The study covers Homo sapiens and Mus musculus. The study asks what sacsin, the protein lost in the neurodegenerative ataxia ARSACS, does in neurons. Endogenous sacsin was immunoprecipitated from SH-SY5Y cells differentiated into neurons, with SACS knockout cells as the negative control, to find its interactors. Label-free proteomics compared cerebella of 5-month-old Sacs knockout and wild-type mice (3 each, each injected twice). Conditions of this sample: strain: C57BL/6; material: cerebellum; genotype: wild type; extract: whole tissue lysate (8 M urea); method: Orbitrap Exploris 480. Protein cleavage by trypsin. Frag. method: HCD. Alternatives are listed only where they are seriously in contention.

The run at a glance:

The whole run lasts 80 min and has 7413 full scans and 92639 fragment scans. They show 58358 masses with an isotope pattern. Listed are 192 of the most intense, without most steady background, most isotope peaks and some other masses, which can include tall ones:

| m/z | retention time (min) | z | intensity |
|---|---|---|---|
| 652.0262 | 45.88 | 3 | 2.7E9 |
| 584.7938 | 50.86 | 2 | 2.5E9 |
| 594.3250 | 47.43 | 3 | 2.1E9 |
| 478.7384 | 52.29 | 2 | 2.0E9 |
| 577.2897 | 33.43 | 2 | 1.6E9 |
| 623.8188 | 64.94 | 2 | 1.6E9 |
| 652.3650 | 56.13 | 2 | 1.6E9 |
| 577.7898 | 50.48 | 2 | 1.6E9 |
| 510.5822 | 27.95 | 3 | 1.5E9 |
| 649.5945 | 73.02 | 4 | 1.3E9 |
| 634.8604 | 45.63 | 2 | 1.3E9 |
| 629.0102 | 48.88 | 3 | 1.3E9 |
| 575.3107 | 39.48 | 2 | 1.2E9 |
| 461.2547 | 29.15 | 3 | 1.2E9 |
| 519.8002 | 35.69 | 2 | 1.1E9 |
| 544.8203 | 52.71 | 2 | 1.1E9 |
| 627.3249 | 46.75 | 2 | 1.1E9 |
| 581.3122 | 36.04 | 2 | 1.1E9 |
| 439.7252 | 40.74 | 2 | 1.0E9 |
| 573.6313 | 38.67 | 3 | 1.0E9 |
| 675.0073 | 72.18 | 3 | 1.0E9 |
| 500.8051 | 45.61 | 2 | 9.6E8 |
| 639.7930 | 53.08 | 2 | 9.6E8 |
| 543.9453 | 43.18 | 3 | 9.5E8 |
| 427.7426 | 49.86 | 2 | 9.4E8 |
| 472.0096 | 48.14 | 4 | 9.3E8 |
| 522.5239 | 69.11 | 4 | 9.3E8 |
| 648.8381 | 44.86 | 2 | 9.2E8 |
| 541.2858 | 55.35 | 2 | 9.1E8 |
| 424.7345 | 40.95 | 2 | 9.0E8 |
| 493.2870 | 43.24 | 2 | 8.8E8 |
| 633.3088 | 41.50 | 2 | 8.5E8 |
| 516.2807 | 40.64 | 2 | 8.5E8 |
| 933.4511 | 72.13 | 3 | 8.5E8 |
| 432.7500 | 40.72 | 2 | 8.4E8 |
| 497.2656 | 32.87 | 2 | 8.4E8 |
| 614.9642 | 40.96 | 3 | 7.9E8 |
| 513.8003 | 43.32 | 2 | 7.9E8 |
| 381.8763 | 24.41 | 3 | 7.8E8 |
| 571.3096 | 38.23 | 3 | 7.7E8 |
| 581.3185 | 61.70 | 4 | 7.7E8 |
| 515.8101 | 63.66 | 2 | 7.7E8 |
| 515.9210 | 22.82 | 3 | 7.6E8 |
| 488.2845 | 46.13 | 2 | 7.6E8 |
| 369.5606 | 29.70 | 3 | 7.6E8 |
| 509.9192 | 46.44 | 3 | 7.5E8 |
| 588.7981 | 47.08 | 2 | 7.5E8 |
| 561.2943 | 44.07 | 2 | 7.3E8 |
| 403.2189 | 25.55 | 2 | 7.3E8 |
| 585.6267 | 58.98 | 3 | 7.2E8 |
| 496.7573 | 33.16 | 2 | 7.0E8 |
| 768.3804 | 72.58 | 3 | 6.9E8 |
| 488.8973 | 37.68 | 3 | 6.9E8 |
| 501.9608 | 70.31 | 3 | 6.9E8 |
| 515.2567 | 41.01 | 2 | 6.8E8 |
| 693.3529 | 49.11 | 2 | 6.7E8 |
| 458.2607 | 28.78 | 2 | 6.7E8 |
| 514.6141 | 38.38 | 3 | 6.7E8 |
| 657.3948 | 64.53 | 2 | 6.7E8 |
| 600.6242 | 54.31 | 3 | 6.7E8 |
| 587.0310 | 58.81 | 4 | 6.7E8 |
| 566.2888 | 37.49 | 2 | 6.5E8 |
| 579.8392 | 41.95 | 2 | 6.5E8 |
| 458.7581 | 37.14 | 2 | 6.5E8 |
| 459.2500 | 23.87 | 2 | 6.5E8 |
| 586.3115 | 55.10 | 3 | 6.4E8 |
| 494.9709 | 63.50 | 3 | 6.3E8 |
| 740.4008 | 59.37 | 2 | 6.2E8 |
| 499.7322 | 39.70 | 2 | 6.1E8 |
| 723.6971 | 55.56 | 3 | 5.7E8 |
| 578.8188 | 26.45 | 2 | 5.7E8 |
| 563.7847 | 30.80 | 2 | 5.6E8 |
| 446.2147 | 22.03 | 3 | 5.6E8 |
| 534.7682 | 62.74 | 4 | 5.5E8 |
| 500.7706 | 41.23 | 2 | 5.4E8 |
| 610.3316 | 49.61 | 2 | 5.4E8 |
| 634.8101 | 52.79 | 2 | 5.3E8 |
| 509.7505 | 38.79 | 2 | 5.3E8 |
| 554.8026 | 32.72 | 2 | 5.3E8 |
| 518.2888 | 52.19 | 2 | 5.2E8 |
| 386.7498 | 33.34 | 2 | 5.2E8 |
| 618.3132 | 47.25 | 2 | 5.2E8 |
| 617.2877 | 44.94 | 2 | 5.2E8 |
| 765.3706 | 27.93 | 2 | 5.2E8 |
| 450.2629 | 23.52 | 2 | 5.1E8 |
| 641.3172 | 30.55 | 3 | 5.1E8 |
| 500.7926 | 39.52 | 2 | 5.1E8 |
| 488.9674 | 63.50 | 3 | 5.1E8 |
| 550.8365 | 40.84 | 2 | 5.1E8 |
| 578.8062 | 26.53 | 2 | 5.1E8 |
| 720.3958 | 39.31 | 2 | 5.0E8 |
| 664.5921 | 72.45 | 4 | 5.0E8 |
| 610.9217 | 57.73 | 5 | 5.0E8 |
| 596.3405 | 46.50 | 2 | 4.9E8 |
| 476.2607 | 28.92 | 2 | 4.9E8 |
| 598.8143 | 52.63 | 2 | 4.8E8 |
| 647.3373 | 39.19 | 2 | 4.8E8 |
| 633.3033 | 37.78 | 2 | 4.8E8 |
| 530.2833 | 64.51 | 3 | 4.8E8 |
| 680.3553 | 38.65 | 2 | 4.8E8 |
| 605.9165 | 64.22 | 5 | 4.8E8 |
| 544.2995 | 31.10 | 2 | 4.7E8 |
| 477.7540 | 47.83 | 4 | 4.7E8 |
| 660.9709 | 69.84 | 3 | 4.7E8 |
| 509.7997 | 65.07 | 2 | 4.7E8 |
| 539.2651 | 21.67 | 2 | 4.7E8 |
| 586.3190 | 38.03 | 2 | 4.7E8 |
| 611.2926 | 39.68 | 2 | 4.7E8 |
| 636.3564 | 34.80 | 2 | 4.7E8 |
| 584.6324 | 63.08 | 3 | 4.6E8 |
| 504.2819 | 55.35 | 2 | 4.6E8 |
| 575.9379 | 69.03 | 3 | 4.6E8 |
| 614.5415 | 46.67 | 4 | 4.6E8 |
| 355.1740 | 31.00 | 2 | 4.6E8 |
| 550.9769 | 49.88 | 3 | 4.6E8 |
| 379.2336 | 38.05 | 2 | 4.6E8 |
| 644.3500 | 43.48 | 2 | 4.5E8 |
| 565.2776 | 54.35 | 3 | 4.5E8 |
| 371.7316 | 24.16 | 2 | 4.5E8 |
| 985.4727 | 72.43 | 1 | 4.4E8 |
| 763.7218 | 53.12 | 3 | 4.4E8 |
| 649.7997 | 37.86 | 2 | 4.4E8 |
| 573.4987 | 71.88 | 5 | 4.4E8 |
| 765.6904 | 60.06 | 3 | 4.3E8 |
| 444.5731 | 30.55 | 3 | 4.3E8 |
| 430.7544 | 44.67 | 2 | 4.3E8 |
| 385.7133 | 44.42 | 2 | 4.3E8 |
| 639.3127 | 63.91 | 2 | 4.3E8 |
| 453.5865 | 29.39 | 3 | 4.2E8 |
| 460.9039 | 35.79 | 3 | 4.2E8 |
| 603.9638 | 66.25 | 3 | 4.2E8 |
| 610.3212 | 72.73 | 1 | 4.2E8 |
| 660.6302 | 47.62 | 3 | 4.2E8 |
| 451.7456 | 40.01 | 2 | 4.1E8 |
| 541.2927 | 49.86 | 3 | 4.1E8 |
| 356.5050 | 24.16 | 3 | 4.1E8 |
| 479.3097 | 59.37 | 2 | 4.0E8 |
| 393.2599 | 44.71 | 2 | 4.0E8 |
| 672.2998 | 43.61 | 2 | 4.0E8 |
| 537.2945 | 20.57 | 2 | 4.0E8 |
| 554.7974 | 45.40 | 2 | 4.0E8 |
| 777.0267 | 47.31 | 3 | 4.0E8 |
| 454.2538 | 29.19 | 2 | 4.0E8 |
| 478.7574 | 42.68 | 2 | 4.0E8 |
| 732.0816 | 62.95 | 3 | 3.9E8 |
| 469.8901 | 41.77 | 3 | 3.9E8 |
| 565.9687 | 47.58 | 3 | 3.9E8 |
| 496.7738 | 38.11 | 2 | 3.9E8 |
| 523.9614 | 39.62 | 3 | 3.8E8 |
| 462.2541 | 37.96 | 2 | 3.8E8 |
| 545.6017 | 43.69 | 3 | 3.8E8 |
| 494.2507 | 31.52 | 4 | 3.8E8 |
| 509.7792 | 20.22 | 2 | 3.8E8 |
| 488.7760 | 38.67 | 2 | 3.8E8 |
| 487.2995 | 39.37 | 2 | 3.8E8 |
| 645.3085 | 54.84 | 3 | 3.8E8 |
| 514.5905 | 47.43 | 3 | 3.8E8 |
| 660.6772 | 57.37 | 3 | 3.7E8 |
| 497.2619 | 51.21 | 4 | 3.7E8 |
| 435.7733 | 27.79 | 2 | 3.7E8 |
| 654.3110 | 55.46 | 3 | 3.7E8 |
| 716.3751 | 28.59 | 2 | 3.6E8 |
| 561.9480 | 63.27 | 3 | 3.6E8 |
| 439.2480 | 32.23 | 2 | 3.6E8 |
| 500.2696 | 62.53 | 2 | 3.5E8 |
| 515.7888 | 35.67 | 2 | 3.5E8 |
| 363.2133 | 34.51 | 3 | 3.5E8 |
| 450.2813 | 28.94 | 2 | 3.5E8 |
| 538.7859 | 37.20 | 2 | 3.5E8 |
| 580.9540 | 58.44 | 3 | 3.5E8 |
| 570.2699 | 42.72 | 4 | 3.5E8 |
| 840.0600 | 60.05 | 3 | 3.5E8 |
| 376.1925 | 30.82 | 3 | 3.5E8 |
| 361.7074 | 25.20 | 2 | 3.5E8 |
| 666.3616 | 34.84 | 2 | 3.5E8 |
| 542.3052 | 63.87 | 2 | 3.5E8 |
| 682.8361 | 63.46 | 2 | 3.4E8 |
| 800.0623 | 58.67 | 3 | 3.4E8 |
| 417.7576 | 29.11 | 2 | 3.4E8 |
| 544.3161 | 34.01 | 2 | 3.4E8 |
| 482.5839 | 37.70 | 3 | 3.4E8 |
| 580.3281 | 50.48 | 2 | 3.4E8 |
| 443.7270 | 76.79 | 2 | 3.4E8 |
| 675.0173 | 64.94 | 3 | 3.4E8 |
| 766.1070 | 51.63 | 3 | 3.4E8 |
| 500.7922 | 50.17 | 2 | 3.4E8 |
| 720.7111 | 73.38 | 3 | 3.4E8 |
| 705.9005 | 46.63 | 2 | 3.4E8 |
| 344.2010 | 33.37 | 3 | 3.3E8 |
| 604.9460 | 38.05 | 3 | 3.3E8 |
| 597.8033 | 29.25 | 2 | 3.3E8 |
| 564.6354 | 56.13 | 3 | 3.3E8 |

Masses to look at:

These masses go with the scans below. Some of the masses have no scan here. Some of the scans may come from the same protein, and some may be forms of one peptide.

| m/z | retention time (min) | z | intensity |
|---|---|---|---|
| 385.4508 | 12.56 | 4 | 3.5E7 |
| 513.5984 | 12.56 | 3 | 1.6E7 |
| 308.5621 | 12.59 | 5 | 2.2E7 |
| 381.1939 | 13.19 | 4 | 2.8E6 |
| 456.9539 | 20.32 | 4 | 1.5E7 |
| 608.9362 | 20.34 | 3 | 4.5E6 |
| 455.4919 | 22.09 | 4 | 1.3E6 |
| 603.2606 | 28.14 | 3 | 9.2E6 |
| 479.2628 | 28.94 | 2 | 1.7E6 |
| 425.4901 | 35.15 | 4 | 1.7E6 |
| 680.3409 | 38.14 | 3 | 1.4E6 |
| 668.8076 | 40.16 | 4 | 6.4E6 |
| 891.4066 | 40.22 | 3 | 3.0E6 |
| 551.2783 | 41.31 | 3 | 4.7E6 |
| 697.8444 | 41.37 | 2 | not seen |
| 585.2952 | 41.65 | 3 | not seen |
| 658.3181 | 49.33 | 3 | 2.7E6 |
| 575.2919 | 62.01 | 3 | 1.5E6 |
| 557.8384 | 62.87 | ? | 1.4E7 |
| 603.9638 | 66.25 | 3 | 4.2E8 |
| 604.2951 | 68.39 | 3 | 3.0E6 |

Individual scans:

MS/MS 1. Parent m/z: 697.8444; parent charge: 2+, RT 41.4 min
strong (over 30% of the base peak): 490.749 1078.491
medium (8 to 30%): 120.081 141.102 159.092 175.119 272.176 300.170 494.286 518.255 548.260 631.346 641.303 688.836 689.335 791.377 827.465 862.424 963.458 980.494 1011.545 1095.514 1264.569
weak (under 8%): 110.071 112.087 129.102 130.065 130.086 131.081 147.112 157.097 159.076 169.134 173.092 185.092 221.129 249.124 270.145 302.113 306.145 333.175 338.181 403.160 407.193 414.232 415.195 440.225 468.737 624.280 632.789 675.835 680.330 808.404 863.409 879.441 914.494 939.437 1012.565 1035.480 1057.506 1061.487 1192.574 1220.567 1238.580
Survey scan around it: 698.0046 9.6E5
What each peak is: R-NH3 immonium (112.087), W immonium (159.092), internal TA (173.092), y1 (175.119), a2 (272.176), b2 (300.170), internal WD (302.113), y2 (338.181), internal WDT (403.160), b3 (415.195), y7^2 (440.225), y8^2 (490.749), y3 (494.286), y9^2 (548.260), y10-NH3^2 (632.789), y10^2 (641.303), p-H2O^2 (688.836), p-NH3^2 (689.335), y6-NH3 (791.377), y6 (808.404), y7 (879.441), y8-NH3 (963.458), y8 (980.494), b9 (1057.506), y9-NH3 (1078.491), y9 (1095.514), a10 (1192.574), b10 (1220.567), y10-NH3 (1264.569)
Ranked matches: {"IWDTAGQERYR": "70%", "LWDTAGQERYR": "30%"}

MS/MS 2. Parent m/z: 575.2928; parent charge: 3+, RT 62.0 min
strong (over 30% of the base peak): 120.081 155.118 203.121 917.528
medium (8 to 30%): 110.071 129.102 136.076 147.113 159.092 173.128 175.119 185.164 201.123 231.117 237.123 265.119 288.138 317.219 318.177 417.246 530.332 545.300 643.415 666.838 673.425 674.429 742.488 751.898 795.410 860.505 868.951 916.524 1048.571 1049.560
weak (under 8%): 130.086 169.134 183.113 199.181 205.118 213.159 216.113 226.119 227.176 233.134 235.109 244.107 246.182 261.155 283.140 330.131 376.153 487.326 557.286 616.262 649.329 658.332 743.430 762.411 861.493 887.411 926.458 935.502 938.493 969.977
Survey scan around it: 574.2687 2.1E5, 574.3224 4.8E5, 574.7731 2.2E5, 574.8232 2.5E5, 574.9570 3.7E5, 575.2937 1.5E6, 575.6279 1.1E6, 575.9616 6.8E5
What each peak is: y1-H2O (129.102), y1-NH3 (130.086), Y immonium (136.076), y1 (147.113), W immonium (159.092), a2 (237.123), y2 (261.155), b2 (265.119), y3 (318.177), y4 (417.246), y5 (530.332), y6 (643.415), y7 (742.488)
Ranked matches: {"TYSW(+15.99)DNAQVLLVGNK": "50%", "TYSW(+15.99)DNAQVILVGNK": "20%"}

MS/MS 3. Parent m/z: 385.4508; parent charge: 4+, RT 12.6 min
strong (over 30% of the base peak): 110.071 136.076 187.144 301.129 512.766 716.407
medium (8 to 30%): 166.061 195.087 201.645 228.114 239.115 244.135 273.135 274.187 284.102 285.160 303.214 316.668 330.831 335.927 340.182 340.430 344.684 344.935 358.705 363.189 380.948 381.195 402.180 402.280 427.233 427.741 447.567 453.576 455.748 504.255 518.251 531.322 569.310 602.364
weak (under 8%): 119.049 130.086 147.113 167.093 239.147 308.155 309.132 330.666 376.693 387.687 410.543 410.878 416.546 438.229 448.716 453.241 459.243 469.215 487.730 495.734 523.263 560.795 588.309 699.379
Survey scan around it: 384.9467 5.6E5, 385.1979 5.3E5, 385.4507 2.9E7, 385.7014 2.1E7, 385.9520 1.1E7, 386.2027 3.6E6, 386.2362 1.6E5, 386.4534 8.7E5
What each peak is: H immonium (110.071), y1-NH3 (130.086), Y immonium (136.076), y1 (147.113), internal GH-CO (167.093), internal GH (195.087), y3^2 (201.645), internal HT (239.115), a2 (273.135), y7^3 (285.160), b2 (301.129), y2 (303.214), internal NGH (309.132), y12^4 (344.684), y12^4 13C (344.935), y6^2 (358.705), p-H2O^4 (380.948), p-NH3^4 (381.195), b3 (402.180), y3 (402.280), y7^2 (427.233), y8^2 (455.748), y12^3 (459.243), b8^2 (469.215), b9-H2O^2 (495.734), y9-NH3^2 (504.255), y9^2 (512.766), y4 (531.322), y10-NH3^2 (560.795), y10^2 (569.310), y5 (602.364), y6-NH3 (699.379), y6 (716.407)
Ranked matches: {"YHTINGHNAEVRK": "99%"}

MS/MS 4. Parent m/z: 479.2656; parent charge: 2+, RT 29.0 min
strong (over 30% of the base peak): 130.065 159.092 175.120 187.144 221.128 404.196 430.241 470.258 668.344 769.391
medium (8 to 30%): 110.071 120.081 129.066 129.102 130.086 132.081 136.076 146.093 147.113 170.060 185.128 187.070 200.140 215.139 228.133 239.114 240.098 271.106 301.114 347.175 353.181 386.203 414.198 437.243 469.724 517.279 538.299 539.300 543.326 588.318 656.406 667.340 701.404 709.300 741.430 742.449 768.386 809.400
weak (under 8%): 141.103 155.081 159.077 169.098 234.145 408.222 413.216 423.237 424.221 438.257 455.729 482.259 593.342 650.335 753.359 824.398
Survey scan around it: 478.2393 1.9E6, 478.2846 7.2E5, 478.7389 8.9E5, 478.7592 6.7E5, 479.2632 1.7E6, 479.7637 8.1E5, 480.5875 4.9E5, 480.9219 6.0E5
What each peak is: y1-H2O (129.102), y1-NH3 (130.086), y1 (147.113), b2-H2O (239.114), b2-NH3 (240.098), y3 (347.175), b3-NH3 (353.181), y4 (404.196), b4-H2O (423.237), b4-NH3 (424.221), p-H2O^2 (470.258), y5 (517.279), y6 (588.318), b6-H2O (593.342), y7 (701.404)
Ranked matches: {"QQLAIGPCK": "90%"}

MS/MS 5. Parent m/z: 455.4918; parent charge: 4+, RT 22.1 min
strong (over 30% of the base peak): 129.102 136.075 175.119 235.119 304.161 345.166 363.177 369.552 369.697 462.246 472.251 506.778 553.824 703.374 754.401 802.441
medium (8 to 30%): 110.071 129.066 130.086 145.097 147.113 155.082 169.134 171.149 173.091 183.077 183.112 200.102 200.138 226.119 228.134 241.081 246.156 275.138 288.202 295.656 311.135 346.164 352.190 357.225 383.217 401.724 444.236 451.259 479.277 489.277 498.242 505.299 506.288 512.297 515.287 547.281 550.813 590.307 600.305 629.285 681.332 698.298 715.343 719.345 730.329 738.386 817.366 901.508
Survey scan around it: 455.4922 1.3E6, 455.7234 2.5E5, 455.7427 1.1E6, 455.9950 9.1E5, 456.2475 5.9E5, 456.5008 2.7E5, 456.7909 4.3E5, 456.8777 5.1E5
What each peak is: H immonium (110.071), y1 (175.119), internal AQ (200.102), internal QV-CO (200.138), internal PQ (226.119), internal QV (228.134), b2 (235.119), b5^2 (295.656), y2 (304.161), b3-H2O (345.166), y6^2 (352.190), b3 (363.177), y7^2 (401.724), b4-H2O (444.236), y8^2 (451.259), b4 (462.246), y9-NH3^2 (506.778), y9^2 (515.287), y4 (547.281), b5 (590.307), y6 (703.374), b6 (719.345), y7 (802.441), y8 (901.508)
Ranked matches: {"HPQVQEAQVVGVKDER": "99%"}

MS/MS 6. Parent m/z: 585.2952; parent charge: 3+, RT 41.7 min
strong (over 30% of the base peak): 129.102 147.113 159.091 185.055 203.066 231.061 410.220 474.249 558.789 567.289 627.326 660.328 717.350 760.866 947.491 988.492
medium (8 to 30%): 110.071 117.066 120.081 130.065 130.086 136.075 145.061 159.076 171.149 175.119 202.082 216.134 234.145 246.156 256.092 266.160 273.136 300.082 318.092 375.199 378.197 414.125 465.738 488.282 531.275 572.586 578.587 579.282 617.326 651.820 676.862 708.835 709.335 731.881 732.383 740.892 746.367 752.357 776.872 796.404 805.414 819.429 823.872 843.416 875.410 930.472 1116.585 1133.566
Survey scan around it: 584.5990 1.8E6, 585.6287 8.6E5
What each peak is: H immonium (110.071), a2 (117.066), b2 (145.061), y1 (175.119), y2 (246.156), b3-H2O (256.092), y3 (375.199), y4 (488.282), y5 (617.326), y10^2 (627.326), y11^2 (676.862), y12-H2O^2 (731.881), y12-NH3^2 (732.383), y12^2 (740.892), y6 (746.367), y13-H2O^2 (796.404), y13^2 (805.414), y7 (875.410), y8 (988.492), y9 (1116.585)
Ranked matches: {"GSEQVHKLEEELEAR": "99%"}
Probable second peptide in the scan: DDSNWWQGRVEGSSK, 3+, precursor 584.26. Ions: y1 (147.113), b2 (231.061), y2 (234.145), b3 (318.092), y4 (378.197), y8 (819.429), y9 (947.491), y10 (1133.566)

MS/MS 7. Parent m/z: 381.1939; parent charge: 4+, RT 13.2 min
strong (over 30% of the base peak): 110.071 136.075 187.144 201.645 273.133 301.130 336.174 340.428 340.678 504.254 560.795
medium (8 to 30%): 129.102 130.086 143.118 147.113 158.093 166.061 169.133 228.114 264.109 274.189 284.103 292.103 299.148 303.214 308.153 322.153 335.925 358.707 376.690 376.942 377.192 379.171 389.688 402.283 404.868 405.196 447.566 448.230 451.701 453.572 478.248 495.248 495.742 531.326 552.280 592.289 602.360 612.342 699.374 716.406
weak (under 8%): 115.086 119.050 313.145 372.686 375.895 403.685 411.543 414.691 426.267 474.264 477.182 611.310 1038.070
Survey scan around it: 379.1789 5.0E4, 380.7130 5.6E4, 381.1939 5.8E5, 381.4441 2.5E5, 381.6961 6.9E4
Against scan 3, this peptide measures about 17.03 Da lighter. Shared peaks include that scan's y1, y2, y3, y3^2, y4, y5, y6 and y6^2. Shifted by that mass, divided by the ion's charge: scan 3's y9^2 to 504.254, y10^2 to 560.795, y12^3 to 453.572, y12^4 to 340.428.
What each peak is: H immonium (110.071), y1-H2O (129.102), y1-NH3 (130.086), Y immonium (136.075), y1 (147.113), y3^2 (201.645), a2 (273.133), internal N(-17.03)GH (292.103), b2 (301.130), y2 (303.214), y12^4 (340.428), y12^4 13C (340.678), y6^2 (358.707), p-H2O^4 (376.690), p-NH3^4 (376.942), y3 (402.283), b7^2 (403.685), b8-H2O^2 (451.701), y12^3 (453.572), y9-H2O^2 (495.248), y9-NH3^2 (495.742), y9^2 (504.254), y4 (531.326), y10-NH3^2 (552.280), y10^2 (560.795), y5 (602.360), y6-NH3 (699.374), y6 (716.406)
Ranked matches: {"YHTIN(-17.03)GHNAEVRK": "70%"}

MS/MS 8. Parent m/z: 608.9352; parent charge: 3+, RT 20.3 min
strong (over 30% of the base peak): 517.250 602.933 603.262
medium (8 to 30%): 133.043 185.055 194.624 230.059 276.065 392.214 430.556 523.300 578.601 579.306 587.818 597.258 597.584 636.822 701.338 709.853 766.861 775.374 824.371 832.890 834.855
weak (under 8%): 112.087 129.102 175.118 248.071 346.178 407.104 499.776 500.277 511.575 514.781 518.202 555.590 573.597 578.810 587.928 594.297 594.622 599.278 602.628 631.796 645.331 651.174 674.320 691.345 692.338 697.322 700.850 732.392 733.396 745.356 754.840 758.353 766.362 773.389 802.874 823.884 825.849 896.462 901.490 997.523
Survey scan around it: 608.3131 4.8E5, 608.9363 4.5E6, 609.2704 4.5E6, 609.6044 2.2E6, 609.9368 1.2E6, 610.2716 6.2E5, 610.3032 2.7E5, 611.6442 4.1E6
What each peak is: R-NH3 immonium (112.087), a1 (133.043), y1 (175.118), y3^2 (194.624), a2 (248.071), b2 (276.065), y6^2 (346.178), b3 (407.104), y9-NH3^2 (514.781), y13^3 (517.250), b8^2 (518.202), y9^2 (523.300), y14^3 (555.590), y10-H2O^2 (578.810), y10-NH3^2 (579.306), y10^2 (587.818), p-H2O^3 (602.933), p-NH3^3 (603.262), y11-NH3^2 (636.822), y11^2 (645.331), b5 (651.174), y6-NH3 (674.320), y6 (691.345), y12-H2O^2 (700.850), y12-NH3^2 (701.338), y12^2 (709.853), y13-H2O^2 (766.362), y13-NH3^2 (766.861), y7-NH3 (773.389), y13^2 (775.374), y14-H2O^2 (823.884), y14-NH3^2 (824.371), b14^2 (825.849), y14^2 (832.890)
Ranked matches: {"C(+57.02)DMEDERVVSSERGR": "99%"}

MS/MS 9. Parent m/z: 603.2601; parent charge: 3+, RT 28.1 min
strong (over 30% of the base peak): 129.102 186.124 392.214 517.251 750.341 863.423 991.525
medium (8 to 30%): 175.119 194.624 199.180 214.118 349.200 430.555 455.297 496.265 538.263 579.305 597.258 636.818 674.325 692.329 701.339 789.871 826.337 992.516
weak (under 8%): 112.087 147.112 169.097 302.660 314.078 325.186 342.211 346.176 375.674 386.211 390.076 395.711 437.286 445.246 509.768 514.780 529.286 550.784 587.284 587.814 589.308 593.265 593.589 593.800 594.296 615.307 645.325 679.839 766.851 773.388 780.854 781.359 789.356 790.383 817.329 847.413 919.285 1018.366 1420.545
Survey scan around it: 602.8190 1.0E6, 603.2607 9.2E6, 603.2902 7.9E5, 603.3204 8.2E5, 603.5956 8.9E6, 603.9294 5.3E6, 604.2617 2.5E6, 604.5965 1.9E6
Compared with scan 8, the neutral mass is about 17.03 Da lighter. Recurring here: that scan's y1, y3^2, y6^2, y10^2, y11^2 and y13^3. Shifted by that mass, divided by the ion's charge: scan 8's b3 to 390.076, b14^2 to 817.329.
What each peak is: R-NH3 immonium (112.087), y1 (175.119), y3^2 (194.624), y5^2 (302.660), y6^2 (346.176), b3 (390.076), y7^2 (395.711), y8^2 (445.246), y9-NH3^2 (514.780), y13^3 (517.251), y10-NH3^2 (579.305), y5-NH3 (587.284), y10^2 (587.814), p-H2O^3 (597.258), y11-NH3^2 (636.818), y11^2 (645.325), y6-NH3 (674.325), y12-NH3^2 (701.339), y13-NH3^2 (766.851), y7-NH3 (773.388), b14^2 (817.329), b7 (919.285), b8 (1018.366), b12 (1420.545)
Ranked matches: {"C(+39.99)DMEDERVVSSERGR": "70%"}

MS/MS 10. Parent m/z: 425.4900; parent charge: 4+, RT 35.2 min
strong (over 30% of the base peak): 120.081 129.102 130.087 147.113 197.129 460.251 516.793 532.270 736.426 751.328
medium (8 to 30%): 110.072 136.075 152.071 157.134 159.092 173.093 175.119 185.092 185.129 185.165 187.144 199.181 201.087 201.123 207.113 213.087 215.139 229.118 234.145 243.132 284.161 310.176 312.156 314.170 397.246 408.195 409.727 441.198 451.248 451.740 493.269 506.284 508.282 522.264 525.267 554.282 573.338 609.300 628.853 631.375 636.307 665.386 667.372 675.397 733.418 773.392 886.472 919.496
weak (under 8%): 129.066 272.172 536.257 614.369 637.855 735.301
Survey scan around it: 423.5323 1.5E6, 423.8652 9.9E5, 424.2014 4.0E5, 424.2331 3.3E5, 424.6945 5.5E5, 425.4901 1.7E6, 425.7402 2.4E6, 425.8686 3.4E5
What each peak is: y1-H2O (129.102), y1-NH3 (130.087), y1 (147.113), a2 (201.123), b2 (229.118), a3 (284.161), b3 (312.156), y7^2 (409.727), internal DT(-18.01)IE (441.198), y8-H2O^2 (451.248), y8-NH3^2 (451.740), y8^2 (460.251), y9-NH3^2 (508.282), y9^2 (516.793), b5 (554.282), y10^2 (573.338), y11-H2O^2 (628.853), y11^2 (637.855), b6 (667.372), y8 (919.496)
Ranked matches: {"IDT(-18.01)IEIITDRQSGKK": "60%", "IDTIE(-18.01)IITDRQSGKK": "25%"}

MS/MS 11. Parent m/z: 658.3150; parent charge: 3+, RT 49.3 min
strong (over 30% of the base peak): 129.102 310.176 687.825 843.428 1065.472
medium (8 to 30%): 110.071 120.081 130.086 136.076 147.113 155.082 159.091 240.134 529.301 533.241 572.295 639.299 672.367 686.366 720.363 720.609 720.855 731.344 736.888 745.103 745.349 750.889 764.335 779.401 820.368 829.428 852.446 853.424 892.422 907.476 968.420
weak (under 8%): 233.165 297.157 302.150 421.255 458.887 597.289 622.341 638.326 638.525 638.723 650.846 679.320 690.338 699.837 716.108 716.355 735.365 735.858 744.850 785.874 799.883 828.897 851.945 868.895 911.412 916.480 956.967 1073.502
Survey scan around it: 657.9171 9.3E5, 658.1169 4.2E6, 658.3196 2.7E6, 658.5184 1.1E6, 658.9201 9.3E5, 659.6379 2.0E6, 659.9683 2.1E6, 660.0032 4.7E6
What each peak is: F immonium (120.081), y1-H2O (129.102), y1-NH3 (130.086), Y immonium (136.076), y1 (147.113), internal PGF (302.150), y2 (310.176), y12^2 (639.299), b7-NH3 (679.320), y13^2 (687.825), y8 (853.424), y10 (1073.502)
Ranked matches: {"GAEGQRPGFGYGGRASDYK": "90%"}

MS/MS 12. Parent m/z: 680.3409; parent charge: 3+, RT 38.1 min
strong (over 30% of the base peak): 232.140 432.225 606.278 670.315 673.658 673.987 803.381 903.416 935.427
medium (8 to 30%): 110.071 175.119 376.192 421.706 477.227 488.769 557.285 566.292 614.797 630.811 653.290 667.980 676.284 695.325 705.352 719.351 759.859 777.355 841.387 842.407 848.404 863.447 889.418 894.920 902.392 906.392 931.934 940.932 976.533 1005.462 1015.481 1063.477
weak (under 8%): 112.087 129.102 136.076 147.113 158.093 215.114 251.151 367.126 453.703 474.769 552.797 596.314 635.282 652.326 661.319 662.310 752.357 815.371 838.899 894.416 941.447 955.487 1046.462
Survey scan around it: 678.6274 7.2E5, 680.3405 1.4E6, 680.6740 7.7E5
What each peak is: H immonium (110.071), R-NH3 immonium (112.087), y1-NH3 (158.093), y1 (175.119), b2 (251.151), b7^2 (432.225), y4 (477.227), b8^2 (488.769), b9^2 (552.797), b10^2 (596.314), y5 (606.278), b11-NH3^2 (652.326), y6 (719.351), y7 (848.404), b7 (863.447), y15^2 (894.920), y8 (935.427), b8 (976.533), y9-NH3 (1046.462), y9 (1063.477)
Ranked matches: {"LHRVNQDLQSELEAQCR": "99%"}

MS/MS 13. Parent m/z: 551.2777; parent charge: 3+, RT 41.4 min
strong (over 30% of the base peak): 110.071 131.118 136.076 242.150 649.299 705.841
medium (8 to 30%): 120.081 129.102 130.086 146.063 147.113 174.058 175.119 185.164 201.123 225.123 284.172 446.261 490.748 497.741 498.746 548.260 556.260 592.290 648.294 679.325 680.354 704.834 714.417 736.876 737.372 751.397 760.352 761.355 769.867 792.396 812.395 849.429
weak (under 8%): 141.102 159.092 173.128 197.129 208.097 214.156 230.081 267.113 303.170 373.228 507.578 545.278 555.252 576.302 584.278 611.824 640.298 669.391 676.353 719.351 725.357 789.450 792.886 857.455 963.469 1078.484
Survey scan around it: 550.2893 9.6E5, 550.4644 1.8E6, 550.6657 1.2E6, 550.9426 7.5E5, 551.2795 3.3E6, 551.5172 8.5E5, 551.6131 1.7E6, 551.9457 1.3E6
What each peak is: Y immonium (136.076), W immonium (159.092), y1 (175.119), a2 (214.156), b2-NH3 (225.123), b2 (242.150), y8^2 (490.748), p-H2O^3 (545.278), y9^2 (548.260), y10-H2O^2 (640.298), y10^2 (649.299), y11^2 (705.841), y12-NH3^2 (761.355), y12^2 (769.867), y8-NH3 (963.469), y9-NH3 (1078.484)
Ranked matches: {"LQIW(+15.99)DTAGQERYR": "50%", "LQLW(+15.99)DTAGQERYR": "20%"}

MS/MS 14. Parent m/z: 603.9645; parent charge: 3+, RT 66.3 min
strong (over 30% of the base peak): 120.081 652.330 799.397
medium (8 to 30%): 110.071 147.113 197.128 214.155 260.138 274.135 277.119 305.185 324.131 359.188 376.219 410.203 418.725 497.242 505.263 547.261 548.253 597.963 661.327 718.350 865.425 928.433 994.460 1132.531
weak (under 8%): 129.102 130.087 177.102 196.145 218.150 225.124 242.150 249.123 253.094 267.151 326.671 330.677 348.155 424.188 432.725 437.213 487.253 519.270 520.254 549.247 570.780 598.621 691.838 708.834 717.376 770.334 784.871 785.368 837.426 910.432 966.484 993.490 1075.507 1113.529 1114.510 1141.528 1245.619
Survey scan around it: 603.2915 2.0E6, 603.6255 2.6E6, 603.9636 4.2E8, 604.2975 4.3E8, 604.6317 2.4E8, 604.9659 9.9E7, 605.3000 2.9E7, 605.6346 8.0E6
What each peak is: H immonium (110.071), F immonium (120.081), y1-H2O (129.102), y1-NH3 (130.087), y1 (147.113), a2 (214.155), y2 (218.150), b2-NH3 (225.124), b2 (242.150), internal FE-CO (249.123), internal DH (253.094), b5-H2O^2 (274.135), internal FE (277.119), y3 (305.185), internal ADH (324.131), y6^2 (326.671), b6-H2O^2 (330.677), internal FEA (348.155), y4-NH3 (359.188), y4 (376.219), b4-H2O (410.203), internal FEF (424.188), b8-H2O^2 (432.725), internal LADH (437.213), y5-H2O (487.253), b9-H2O^2 (497.242), y5 (505.263), b5-H2O (547.261), b5-NH3 (548.253), b10-H2O^2 (570.780), p-H2O^3 (597.963), y6 (652.330), b6-NH3 (661.327), y12^2 (691.838), b12-H2O^2 (708.834), b7-H2O (717.376), b7-NH3 (718.350), y14^2 (784.871), y14^2 13C (785.368), y7 (799.397), b8-NH3 (865.425), y8-H2O (910.432), y8 (928.433), b9-H2O (993.490), b9-NH3 (994.460), y9 (1075.507), y10-H2O (1114.510), y10 (1132.531), b10-NH3 (1141.528), y11 (1245.619)
Ranked matches: {"QLADHLGFEFFEASAK": "99%"}

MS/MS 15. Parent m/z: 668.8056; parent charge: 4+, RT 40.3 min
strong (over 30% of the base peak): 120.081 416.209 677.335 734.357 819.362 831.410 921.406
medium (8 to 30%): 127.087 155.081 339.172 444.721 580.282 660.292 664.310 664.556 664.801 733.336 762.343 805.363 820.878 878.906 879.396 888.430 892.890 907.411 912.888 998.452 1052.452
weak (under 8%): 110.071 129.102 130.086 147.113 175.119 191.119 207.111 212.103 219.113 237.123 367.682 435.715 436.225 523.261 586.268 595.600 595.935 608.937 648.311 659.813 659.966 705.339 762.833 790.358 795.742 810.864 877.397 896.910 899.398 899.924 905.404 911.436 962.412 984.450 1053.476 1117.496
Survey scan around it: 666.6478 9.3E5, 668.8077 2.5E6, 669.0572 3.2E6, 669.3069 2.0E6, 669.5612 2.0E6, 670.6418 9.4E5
What each peak is: F immonium (120.081), internal GP-CO (127.087), internal GP (155.081), y1 (175.119), internal GPG (212.103), y6^2 (339.172), y7^2 (367.682), y8^2 (416.209), y9-H2O^2 (435.715), y3 (436.225), y9^2 (444.721), y4 (523.261), y5 (580.282), b19^3 (595.600), b19^3 13C (595.935), p-H2O^4 (664.310), p-NH3^4 (664.556), p-NH3^4 13C (664.801), y6 (677.335), a8 (705.339), b8 (733.336), y7 (734.357), b17^2 (762.343), b18^2 (819.362), y8 (831.410), y9 (888.430), b19^2 (892.890), y19^2 (896.910), b20-NH3^2 (912.888), b20^2 (921.406), b22^2 (998.452), b11 (1052.452)
Ranked matches: {"SGRGGNFGFGDSRGGGGNFGPGPGSNFR": "90%"}

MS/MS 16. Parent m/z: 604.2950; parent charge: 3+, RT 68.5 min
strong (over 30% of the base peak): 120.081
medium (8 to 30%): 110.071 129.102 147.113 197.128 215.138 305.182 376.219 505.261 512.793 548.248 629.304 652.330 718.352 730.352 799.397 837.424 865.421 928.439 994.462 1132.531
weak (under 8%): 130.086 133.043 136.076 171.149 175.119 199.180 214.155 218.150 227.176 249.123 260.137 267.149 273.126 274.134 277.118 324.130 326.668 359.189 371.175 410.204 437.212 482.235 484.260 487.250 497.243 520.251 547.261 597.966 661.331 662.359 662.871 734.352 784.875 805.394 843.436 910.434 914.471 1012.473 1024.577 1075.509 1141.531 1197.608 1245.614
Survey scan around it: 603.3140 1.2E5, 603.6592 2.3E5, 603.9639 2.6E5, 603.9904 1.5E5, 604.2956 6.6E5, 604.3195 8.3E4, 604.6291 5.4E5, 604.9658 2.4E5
Compared with scan 14, this peptide measures about 0.99 Da heavier. Recurring here: scan 14's y6, y6^2, y7, y8, y9, y10, y11 and y14^2.
What each peak is: H immonium (110.071), F immonium (120.081), y1-H2O (129.102), y1-NH3 (130.086), y1 (147.113), a2 (215.138), y2 (218.150), internal FE-CO (249.123), internal FE (277.118), y3 (305.182), internal ADH (324.130), y6^2 (326.668), y4-NH3 (359.189), y4 (376.219), internal LADH (437.212), y5-H2O (487.250), y5 (505.261), b5-H2O (548.248), y6 (652.330), b6-H2O (661.331), b7-H2O (718.352), y14^2 (784.875), y7 (799.397), b8-H2O (865.421), y8-H2O (910.434), y8 (928.439), b9-H2O (994.462), b9 (1012.473), y9 (1075.509), y10 (1132.531), b10-H2O (1141.531), y11 (1245.614)
Ranked matches: {"Q(+0.98)LADHLGFEFFEASAK": "65%", "QLADHLGFEFFEASAK selected as M+1": "30%"}

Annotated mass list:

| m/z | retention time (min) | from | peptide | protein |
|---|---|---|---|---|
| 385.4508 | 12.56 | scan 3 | YHTINGHNAEVRK | Hnrnpa2b1 |
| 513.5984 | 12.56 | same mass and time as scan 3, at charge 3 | YHTINGHNAEVRK | Hnrnpa2b1 |
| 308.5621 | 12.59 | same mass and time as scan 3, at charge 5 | YHTINGHNAEVRK | Hnrnpa2b1 |
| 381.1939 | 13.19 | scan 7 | YHTIN(-17.03)GHNAEVRK (uncertain) | Hnrnpa2b1, if the peptide is right |
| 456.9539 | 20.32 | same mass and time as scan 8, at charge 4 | C(+57.02)DMEDERVVSSERGR | Rab3a |
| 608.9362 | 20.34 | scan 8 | C(+57.02)DMEDERVVSSERGR | Rab3a |
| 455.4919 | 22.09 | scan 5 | HPQVQEAQVVGVKDER | Acsf2 |
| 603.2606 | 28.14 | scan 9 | C(+39.99)DMEDERVVSSERGR (uncertain) | Rab3a, if the peptide is right |
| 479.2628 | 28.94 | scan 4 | QQLAIGPCK | Agap3 |
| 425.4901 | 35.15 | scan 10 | IDT(-18.01)IEIITDRQSGKK (site uncertain) | Hnrnpa2b1 |
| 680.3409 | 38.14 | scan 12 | LHRVNQDLQSELEAQCR | Mprip |
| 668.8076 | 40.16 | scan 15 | SGRGGNFGFGDSRGGGGNFGPGPGSNFR | Hnrnpa2b1 |
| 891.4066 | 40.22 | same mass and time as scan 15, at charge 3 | SGRGGNFGFGDSRGGGGNFGPGPGSNFR | Hnrnpa2b1 |
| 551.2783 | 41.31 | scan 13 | LQIW(+15.99)DTAGQERYR (uncertain) | Rab3a (or a close relative), if the peptide is right |
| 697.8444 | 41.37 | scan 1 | IWDTAGQERYR (I or L uncertain) | Rab3a (or a close relative) |
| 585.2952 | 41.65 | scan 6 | GSEQVHKLEEELEAR | Mprip |
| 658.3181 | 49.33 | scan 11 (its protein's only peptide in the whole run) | GAEGQRPGFGYGGRASDYK | MBP (rests on one peptide) |
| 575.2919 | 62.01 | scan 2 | TYSW(+15.99)DNAQVLLVGNK (uncertain) | Rab3a (or a close relative), if the peptide is right |
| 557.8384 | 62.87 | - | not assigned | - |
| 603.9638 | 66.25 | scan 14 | QLADHLGFEFFEASAK | Rab3a |
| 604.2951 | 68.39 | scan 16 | Q(+0.98)LADHLGFEFFEASAK (uncertain) | Rab3a |

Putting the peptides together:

- Scans 1, 8, 14 and 16: 3 peptides of Ras-related protein Rab-3A (Rab3a, P63011). These scans cover residues 75-85 and 137-167 of its 220 residues. 1 of the peptides could also come from a close relative. Scans 2, 9 and 13 may belong here too.
- Scans 3, 10 and 15: 3 peptides of Heterogeneous nuclear ribonucleoproteins A2/B1 (Hnrnpa2b1, O88569). These scans cover residues 138-152, 174-186 and 201-228 of its 353 residues. Scan 7 may belong here too.
- Scans 6 and 12: 2 peptides of Myosin phosphatase Rho-interacting protein (Mprip, Q5SWZ5). These scans cover residues 698-714 and 920-934 of its 2269 residues.